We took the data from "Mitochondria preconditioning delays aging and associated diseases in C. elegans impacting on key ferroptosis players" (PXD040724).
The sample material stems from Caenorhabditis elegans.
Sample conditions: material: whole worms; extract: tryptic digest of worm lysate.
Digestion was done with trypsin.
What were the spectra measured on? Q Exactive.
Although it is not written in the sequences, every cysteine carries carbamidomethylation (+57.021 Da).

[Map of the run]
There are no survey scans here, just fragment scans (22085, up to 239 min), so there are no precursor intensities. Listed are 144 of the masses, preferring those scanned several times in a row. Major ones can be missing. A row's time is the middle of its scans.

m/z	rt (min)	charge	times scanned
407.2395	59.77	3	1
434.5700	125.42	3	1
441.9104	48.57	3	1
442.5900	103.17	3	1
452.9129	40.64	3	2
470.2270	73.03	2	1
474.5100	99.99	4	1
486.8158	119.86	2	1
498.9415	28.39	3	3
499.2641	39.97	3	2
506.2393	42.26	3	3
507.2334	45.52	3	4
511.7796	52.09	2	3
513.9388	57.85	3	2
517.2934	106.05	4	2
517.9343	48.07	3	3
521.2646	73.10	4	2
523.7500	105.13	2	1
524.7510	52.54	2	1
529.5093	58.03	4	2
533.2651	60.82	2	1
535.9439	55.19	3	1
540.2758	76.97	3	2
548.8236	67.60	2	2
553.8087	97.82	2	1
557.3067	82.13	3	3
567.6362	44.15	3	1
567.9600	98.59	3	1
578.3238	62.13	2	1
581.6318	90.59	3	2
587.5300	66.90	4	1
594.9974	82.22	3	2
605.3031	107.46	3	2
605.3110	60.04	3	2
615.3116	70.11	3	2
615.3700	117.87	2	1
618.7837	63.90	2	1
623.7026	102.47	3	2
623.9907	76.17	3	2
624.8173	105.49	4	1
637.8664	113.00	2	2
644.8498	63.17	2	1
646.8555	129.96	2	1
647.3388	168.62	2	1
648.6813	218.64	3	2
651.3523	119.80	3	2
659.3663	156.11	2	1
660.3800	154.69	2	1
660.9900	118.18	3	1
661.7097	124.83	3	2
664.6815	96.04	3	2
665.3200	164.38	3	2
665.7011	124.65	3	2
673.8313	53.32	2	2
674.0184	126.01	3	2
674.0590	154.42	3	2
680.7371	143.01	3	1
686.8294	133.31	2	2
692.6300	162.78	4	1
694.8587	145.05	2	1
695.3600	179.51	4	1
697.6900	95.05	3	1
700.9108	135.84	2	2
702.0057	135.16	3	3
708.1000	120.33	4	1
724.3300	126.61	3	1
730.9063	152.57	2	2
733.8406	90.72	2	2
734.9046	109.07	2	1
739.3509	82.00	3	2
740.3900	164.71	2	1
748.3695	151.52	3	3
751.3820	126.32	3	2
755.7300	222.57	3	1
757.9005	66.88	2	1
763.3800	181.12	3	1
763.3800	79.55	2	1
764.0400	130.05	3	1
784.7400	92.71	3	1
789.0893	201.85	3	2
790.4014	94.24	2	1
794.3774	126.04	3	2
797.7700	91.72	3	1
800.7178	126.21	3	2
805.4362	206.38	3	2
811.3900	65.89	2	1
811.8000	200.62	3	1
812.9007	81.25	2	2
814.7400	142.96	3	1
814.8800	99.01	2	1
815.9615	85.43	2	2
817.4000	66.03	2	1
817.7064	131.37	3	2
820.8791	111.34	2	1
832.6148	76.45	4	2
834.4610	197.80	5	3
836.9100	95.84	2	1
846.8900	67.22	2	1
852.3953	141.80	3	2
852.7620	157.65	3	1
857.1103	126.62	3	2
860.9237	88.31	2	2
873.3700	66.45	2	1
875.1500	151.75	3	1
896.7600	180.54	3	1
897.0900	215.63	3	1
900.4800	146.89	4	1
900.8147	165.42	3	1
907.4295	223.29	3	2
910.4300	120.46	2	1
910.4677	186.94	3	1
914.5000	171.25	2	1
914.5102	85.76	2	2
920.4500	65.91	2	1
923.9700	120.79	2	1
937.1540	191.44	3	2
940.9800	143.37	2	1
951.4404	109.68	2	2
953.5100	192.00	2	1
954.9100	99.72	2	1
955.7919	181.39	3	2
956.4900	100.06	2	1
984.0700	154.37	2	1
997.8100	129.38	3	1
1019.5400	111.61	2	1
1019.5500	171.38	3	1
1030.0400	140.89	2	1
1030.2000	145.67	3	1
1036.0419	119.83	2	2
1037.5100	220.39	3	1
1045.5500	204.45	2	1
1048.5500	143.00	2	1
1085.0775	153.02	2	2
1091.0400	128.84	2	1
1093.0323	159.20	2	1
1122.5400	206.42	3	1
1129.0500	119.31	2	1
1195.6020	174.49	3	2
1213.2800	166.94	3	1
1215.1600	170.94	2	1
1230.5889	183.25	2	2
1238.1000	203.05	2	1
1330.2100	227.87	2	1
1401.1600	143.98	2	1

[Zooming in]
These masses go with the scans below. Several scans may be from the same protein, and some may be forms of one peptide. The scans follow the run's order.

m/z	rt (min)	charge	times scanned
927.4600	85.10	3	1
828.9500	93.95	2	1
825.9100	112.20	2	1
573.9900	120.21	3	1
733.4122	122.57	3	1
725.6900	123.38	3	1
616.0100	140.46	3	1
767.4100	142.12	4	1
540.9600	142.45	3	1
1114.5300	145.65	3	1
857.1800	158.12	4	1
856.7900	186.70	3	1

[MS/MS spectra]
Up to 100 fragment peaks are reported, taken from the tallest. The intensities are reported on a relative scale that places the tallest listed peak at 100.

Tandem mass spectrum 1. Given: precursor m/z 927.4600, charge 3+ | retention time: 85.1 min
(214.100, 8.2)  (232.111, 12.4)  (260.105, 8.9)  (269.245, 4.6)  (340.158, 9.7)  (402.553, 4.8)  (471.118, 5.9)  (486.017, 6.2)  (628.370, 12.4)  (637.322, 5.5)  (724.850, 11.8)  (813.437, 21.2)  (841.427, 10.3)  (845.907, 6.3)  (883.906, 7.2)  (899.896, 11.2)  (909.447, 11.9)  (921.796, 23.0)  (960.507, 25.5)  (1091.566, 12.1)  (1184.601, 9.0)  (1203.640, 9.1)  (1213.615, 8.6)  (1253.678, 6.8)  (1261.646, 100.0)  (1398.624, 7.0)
Explained peaks: y9 at 960.507 | precursor-NH3 3+ at 921.796 | y8 at 813.437 | y6 at 628.370 | a2 at 232.111 | y21 2+ at 1091.566 | PGGGA internal at 340.158 | y11-H2O at 1184.601 | b2 at 260.105
Top hit: QMPGGGAPSRPTGGQQAELFGQPDAVVK
Match probability: 60%

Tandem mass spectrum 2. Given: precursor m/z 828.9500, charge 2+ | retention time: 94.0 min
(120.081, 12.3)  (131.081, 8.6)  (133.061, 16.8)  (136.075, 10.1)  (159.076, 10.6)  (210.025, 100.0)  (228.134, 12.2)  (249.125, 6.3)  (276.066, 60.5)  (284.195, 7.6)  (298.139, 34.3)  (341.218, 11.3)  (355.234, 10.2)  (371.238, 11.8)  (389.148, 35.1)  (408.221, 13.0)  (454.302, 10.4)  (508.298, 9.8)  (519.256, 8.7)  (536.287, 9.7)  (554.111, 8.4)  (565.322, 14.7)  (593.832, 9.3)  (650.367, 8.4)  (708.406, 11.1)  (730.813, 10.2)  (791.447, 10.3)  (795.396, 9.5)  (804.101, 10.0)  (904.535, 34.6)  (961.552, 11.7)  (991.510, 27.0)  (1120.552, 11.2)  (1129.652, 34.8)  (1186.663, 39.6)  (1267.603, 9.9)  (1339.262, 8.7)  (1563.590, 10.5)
Explained peaks: y12 at 1186.663 | y11 at 1129.652 | y8 at 904.535 | y11 2+ at 565.322 | GGL internal at 228.134 | y3 at 371.238 | y9 at 961.552 | y6 at 708.406 | y16-H2O 2+ at 791.447 | y4 at 508.298 | y12 2+ at 593.832 | y13 2+ at 650.367
Top hit: GWGGLGPAGPVSIHPVR
Match probability: 99%

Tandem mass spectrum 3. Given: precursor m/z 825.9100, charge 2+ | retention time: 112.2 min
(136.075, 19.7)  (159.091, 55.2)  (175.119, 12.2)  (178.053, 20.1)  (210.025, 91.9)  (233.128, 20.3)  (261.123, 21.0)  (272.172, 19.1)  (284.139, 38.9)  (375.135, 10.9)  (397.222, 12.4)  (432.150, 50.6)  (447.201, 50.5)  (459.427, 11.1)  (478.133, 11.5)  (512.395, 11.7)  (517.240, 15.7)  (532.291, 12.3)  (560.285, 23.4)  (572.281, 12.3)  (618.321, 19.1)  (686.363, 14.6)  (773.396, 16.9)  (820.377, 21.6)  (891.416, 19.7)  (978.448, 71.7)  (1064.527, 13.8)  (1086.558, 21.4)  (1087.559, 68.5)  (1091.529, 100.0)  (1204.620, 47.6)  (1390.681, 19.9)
Explained peaks: y10 at 1091.529 | y9 at 978.448 | imm W at 159.091 | b3 at 447.201 | y11 at 1204.620 | PW internal at 284.139 | b4 at 560.285 | y7 at 820.377 | b2 at 261.123 | a2 at 233.128 | y12 at 1390.681 | y8 at 891.416 | imm Y at 136.075 | y5 at 618.321 | PWI internal at 397.222 | a4 at 532.291 | y1 at 175.119
Top hit: YPWIISASDDQTVR
Match probability: 99%

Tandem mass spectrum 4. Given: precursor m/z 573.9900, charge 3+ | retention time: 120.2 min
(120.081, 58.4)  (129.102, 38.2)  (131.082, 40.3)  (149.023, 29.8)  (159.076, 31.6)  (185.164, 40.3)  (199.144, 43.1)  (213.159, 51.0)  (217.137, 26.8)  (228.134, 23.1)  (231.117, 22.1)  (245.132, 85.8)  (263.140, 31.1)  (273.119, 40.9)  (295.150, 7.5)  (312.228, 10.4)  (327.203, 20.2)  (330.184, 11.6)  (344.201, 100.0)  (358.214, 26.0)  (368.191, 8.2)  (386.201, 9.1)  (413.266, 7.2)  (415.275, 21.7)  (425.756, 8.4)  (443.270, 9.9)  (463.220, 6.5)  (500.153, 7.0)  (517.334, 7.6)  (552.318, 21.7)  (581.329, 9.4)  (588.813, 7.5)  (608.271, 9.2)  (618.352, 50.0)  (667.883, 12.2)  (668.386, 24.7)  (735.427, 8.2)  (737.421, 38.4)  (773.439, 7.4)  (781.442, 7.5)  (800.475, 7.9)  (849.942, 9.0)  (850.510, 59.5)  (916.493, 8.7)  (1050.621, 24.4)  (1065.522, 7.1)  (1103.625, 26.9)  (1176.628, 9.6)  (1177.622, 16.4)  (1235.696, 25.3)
Explained peaks: y7 at 850.510 | y11 2+ at 618.352 | b3 at 273.119 | a2 at 131.082 | y6 at 737.421 | y1-H2O at 129.102 | b2 at 159.076 | y11 at 1235.696 | y9 at 1050.621 | NLV internal at 327.203 | y12 2+ at 667.883 | y10-NH3 2+ at 581.329 | b4 at 386.201 | y7 2+ at 425.756 | b4-H2O at 368.191 | y4 at 517.334 | y14 2+ at 781.442 | GYLE internal at 463.220
Top hit: SANLVGQSIIGYLEKK
Match probability: 99%

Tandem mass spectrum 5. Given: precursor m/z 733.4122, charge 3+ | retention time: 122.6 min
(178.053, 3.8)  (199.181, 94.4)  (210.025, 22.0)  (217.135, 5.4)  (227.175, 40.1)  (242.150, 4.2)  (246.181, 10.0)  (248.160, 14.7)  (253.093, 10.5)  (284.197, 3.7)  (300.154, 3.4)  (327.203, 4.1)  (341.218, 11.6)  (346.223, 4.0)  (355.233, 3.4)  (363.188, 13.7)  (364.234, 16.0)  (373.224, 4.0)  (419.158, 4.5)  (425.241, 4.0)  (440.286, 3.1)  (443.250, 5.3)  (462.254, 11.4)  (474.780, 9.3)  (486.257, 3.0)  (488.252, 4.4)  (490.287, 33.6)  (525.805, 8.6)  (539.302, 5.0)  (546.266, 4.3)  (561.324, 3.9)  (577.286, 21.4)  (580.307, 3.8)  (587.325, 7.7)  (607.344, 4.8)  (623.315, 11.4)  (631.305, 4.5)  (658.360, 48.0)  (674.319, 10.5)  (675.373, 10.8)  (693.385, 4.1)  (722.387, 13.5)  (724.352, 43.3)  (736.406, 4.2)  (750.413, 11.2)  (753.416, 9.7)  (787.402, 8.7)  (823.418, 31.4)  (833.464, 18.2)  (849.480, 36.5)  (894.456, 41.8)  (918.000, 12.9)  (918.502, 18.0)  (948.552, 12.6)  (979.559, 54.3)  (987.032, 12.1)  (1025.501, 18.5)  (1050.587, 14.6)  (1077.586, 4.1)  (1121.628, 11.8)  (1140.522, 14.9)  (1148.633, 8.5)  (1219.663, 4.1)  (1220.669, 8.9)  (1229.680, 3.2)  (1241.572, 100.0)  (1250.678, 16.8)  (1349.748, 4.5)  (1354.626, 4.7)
Explained peaks: a2 at 199.181 | y8 at 979.559 | b2 at 227.175 | b8 at 849.480 | y8 2+ at 490.287 | y17 2+ 13C at 918.502 | y11 at 1250.678 | b3 at 364.234 | y9 at 1050.587 | y17 2+ at 918.000 | b9 at 948.552 | y10 at 1121.628 | b7 at 750.413 | y12 2+ at 675.373 | HD internal at 253.093 | y2 at 246.181 | y14 2+ at 753.416 | b9 2+ at 474.780 | y9 2+ at 525.805 | b11 at 1148.633 | b10 2+ at 539.302 | y5 at 607.344 | y12 at 1349.748 | PFKD internal at 488.252 | b6 at 693.385 | b10 at 1077.586 | b12 at 1219.663 | b3-H2O at 346.223 | b8 2+ at 425.241 | PFK internal at 373.224 | y10 2+ at 561.324 | b5 at 580.307 | VEA internal at 300.154
Top hit: LLHDTIGVVEAAPFKDVFVK
Match probability: 99%

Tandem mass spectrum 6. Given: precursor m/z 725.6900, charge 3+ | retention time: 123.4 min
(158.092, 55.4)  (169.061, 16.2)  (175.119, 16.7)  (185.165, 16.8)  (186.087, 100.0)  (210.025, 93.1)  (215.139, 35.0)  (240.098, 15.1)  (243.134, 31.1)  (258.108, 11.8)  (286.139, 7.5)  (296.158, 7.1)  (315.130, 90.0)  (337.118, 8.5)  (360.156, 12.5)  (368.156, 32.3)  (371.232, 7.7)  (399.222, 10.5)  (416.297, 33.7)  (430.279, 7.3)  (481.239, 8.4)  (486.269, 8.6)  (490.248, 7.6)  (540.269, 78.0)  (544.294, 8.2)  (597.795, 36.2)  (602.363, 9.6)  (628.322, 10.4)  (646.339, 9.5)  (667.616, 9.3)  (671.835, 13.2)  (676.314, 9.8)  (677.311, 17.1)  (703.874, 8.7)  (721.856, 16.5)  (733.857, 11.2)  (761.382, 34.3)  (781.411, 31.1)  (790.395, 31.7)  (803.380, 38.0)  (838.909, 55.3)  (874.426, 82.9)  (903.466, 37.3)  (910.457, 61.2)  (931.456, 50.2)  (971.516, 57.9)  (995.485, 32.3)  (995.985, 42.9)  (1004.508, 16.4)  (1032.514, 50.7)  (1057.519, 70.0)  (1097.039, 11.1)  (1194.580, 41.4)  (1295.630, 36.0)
Explained peaks: b2 at 186.087 | b3 at 315.130 | y14 2+ at 874.426 | y4 at 540.269 | y8 at 1057.519 | y7 at 910.457 | a2 at 158.092 | y13 2+ at 838.909 | y16 2+ 13C at 995.985 | y9 at 1194.580 | y12 2+ at 803.380 | y9 2+ at 597.795 | y10 at 1295.630 | EL-CO internal at 215.139 | y16 2+ at 995.485 | EL internal at 243.134 | y6 at 781.411 | y1 at 175.119 | y11 2+ at 721.856 | b2-NH3 at 169.061 | b5-H2O at 481.239
Top hit: NAELAAYFTHFELQPMHR
Match probability: 99%

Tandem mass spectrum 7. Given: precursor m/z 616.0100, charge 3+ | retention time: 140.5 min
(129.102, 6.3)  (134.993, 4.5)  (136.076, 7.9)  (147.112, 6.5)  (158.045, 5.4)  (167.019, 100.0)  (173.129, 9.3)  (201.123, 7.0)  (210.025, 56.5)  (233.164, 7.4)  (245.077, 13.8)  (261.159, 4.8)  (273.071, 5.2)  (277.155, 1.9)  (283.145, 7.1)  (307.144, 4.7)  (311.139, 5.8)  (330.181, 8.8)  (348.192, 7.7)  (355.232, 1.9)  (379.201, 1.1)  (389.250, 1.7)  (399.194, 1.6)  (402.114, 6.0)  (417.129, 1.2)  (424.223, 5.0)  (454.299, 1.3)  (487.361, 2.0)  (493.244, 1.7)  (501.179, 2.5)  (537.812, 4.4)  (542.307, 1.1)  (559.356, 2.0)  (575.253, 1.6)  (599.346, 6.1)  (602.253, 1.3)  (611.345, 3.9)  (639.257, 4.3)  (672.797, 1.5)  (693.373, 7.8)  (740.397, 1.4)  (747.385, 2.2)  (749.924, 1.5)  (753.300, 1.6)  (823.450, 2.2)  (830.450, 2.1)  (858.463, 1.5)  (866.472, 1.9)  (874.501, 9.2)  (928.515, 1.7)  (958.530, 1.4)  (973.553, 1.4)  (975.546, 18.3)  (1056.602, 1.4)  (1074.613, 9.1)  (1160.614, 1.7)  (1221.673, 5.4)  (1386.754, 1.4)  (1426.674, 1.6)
Explained peaks: y9 at 975.546 | a2 at 173.129 | y8 at 874.501 | y10 at 1074.613 | b3-H2O at 330.181 | imm Y at 136.076 | b3 at 348.192 | b2 at 201.123 | y1 at 147.112 | y1-H2O at 129.102 | y11 at 1221.673 | FLY internal at 424.223 | y10 2+ at 537.812 | y11 2+ at 611.345 | y4 at 487.361 | y15 2+ at 866.472 | y9-NH3 at 958.530 | y10-H2O at 1056.602
Top hit: LSFLYFVTGNTDKLVK isolated at M+1
Match probability: 99%

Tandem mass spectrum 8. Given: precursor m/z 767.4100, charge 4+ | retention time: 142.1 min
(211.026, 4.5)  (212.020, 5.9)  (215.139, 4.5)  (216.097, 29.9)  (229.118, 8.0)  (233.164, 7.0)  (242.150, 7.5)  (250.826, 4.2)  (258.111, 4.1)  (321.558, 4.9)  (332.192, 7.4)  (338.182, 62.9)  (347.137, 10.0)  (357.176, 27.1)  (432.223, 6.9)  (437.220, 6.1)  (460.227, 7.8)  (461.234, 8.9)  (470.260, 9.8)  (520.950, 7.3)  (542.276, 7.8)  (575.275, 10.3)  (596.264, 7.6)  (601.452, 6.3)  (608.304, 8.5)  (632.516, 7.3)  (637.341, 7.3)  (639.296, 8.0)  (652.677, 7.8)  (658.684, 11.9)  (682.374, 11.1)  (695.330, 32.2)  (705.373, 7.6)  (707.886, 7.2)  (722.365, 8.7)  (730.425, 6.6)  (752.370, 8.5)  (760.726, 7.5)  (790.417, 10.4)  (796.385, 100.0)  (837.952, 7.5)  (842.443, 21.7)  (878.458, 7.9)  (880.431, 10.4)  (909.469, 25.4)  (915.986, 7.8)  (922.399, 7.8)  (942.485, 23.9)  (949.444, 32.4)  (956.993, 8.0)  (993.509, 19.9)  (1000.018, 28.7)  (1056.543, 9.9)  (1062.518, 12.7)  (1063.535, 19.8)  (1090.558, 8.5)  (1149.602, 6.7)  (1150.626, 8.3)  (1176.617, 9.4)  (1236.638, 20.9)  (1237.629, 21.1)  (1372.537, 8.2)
Explained peaks: y2 at 338.182 | y10 at 1236.638 | b9 at 993.509 | b18 3+ at 658.684 | y6 at 880.431 | b14 2+ at 790.417 | b7-H2O at 722.365 | y5 at 752.370 | y4 at 639.296 | b8-H2O at 878.458 | b5 at 542.276 | b15-H2O 2+ at 837.952 | y9 at 1149.602
Top hit: GISFHPTRPWVLTSLHSGVIQLWDYR isolated at M+1
Match probability: 90%

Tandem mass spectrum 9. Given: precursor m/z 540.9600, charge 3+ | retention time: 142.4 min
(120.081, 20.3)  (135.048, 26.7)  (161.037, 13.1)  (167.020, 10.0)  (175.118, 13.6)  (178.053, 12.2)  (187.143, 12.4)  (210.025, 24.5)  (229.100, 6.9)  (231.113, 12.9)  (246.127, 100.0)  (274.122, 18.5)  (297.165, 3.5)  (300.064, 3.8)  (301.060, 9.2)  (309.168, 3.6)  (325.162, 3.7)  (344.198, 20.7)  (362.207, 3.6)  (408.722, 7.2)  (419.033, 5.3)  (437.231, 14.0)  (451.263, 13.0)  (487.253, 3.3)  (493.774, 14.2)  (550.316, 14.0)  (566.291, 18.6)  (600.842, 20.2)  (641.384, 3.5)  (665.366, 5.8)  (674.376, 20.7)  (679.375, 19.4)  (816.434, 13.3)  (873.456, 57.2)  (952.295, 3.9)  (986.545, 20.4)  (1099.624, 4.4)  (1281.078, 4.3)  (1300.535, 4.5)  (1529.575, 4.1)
Explained peaks: a2 at 246.127 | y7 at 873.456 | IFT-H2O internal at 344.198 | y11 2+ at 674.376 | y8 at 986.545 | imm F at 120.081 | y10 2+ at 600.842 | y5 at 679.375 | y4 at 566.291 | b2 at 274.122 | y8 2+ at 493.774 | y7 2+ at 437.231 | y9 2+ at 550.316 | y1 at 175.118 | y6 at 816.434 | y3 at 451.263 | y6 2+ at 408.722 | y11-H2O 2+ at 665.366 | y9 at 1099.624 | IFT internal at 362.207
Top hit: CIFTLLGHLDYIR
Match probability: 99%

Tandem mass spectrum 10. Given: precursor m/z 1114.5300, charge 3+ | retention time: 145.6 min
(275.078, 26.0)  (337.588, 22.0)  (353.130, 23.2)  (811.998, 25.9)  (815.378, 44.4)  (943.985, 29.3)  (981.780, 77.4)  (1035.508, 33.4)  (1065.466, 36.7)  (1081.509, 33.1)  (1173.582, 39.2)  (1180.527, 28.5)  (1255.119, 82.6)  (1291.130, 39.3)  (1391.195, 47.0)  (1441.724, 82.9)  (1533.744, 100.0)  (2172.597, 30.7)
Explained peaks: y29 2+ at 1533.744 | y23 2+ at 1255.119 | y22 2+ at 1173.582 | y20 2+ at 1081.509 | b2 at 275.078
Top hit: NCGQTSLAYLAAATHGYSAEAEELKAELESR isolated at M+1
Match probability: 55%

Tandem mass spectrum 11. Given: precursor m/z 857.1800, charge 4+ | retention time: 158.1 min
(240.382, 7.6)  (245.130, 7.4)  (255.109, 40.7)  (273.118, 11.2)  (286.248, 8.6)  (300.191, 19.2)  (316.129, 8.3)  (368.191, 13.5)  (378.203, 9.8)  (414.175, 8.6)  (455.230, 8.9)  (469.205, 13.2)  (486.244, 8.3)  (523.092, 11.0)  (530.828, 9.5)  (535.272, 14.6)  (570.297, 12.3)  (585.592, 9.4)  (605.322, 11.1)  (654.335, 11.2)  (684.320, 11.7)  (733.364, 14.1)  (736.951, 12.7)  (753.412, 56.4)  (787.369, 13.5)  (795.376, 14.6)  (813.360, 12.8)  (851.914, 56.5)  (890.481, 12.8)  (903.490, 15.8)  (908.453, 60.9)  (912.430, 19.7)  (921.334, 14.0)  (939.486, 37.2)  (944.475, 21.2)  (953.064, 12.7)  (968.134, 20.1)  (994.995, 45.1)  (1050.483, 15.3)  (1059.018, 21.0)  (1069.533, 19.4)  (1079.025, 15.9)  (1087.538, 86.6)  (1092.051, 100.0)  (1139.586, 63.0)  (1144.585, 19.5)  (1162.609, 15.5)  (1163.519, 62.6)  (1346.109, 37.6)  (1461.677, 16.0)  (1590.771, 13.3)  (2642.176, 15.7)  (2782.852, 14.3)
Explained peaks: y19 2+ at 1087.538 | b10 at 1139.586 | y15 2+ at 908.453 | y14 2+ at 851.914 | b7 at 753.412 | b8 at 939.486 | y18 2+ at 1059.018 | y7 at 912.430 | y12 at 1461.677 | y19-NH3 2+ at 1079.025 | y4-H2O at 535.272 | y13 2+ at 795.376 | y6 at 813.360 | b10 2+ at 570.297 | y5 at 684.320 | b6 at 654.335 | WE internal at 316.129
Top hit: KLDEPAVWEALGETALLQGNHQIVEMSYQR
Match probability: 90%

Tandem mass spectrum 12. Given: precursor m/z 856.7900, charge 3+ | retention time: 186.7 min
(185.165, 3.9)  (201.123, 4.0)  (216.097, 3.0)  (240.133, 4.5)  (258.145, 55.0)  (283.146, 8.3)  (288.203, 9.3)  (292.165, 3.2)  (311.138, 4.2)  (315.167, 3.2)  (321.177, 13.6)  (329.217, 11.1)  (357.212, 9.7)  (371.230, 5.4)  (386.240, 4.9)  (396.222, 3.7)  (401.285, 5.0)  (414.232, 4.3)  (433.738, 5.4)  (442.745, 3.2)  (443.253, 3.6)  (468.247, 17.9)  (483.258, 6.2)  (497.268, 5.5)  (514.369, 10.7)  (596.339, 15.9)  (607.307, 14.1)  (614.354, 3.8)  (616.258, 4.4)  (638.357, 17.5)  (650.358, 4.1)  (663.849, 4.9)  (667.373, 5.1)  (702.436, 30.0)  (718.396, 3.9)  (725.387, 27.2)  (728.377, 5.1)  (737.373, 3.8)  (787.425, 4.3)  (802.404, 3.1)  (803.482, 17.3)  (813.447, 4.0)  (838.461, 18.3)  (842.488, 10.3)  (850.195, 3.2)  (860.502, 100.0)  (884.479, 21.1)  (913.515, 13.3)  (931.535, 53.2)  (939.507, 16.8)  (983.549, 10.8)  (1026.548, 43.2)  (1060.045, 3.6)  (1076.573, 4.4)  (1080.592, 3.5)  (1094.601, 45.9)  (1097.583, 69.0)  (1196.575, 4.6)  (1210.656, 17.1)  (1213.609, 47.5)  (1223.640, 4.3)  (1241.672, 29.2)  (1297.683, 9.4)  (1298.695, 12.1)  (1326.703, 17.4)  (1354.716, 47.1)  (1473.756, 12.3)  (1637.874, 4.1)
Explained peaks: y8 at 860.502 | y9 at 931.535 | b11 at 1213.609 | y10 at 1094.601 | y6 at 702.436 | y11 at 1241.672 | b8 at 884.479 | b4-NH3 at 468.247 | b12 at 1326.703 | y7 at 803.482 | b11 2+ at 607.307 | y9-H2O at 913.515 | b13 at 1473.756 | a12 at 1298.695 | b9 at 983.549 | y4 at 514.369 | y8-H2O at 842.488 | y2 at 288.203 | FY-CO internal at 283.146 | b3 at 371.230 | b8-H2O 2+ at 433.738 | b13-H2O 2+ at 728.377 | y3 at 401.285 | b12 2+ at 663.849 | b11-NH3 at 1196.575 | FY internal at 311.138 | b7 at 813.447 | b13 2+ at 737.373 | b8 2+ at 442.745 | NT internal at 216.097
Top hit: KLENINTAVDDIFYAGTGMLLLR isolated at M+1
Match probability: 99%

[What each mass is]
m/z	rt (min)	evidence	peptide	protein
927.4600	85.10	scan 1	QMPGGGAPSRPTGGQQAELFGQPDAVVK (uncertain)	copa-1, if the peptide is right
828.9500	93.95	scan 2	GWGGLGPAGPVSIHPVR	copa-1
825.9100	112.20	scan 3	YPWIISASDDQTVR	copa-1
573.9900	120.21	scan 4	SANLVGQSIIGYLEKK	copa-1
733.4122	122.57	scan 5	LLHDTIGVVEAAPFKDVFVK	copa-1
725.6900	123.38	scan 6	NAELAAYFTHFELQPMHR	copa-1
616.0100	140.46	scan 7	LSFLYFVTGNTDKLVK isolated at M+1	copa-1
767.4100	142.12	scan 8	GISFHPTRPWVLTSLHSGVIQLWDYR isolated at M+1	copa-1
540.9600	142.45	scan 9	CIFTLLGHLDYIR	copa-1
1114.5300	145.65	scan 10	NCGQTSLAYLAAATHGYSAEAEELKAELESR isolated at M+1 (uncertain)	copa-1, if the peptide is right
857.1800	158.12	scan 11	KLDEPAVWEALGETALLQGNHQIVEMSYQR	copa-1
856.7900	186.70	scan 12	KLENINTAVDDIFYAGTGMLLLR isolated at M+1	copa-1

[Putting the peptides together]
- Scans 2, 3, 4, 5, 6, 7, 8, 9, 11 and 12: 10 peptides of Coatomer subunit alpha (copa-1, Q9N4H7). These scans cover residues 16-41, 87-99, 107-120, 449-471, 621-636, 671-700, 707-722, 950-969, 980-996 and 1093-1110 of its 1232 residues. Scans 1 and 10 may belong here too.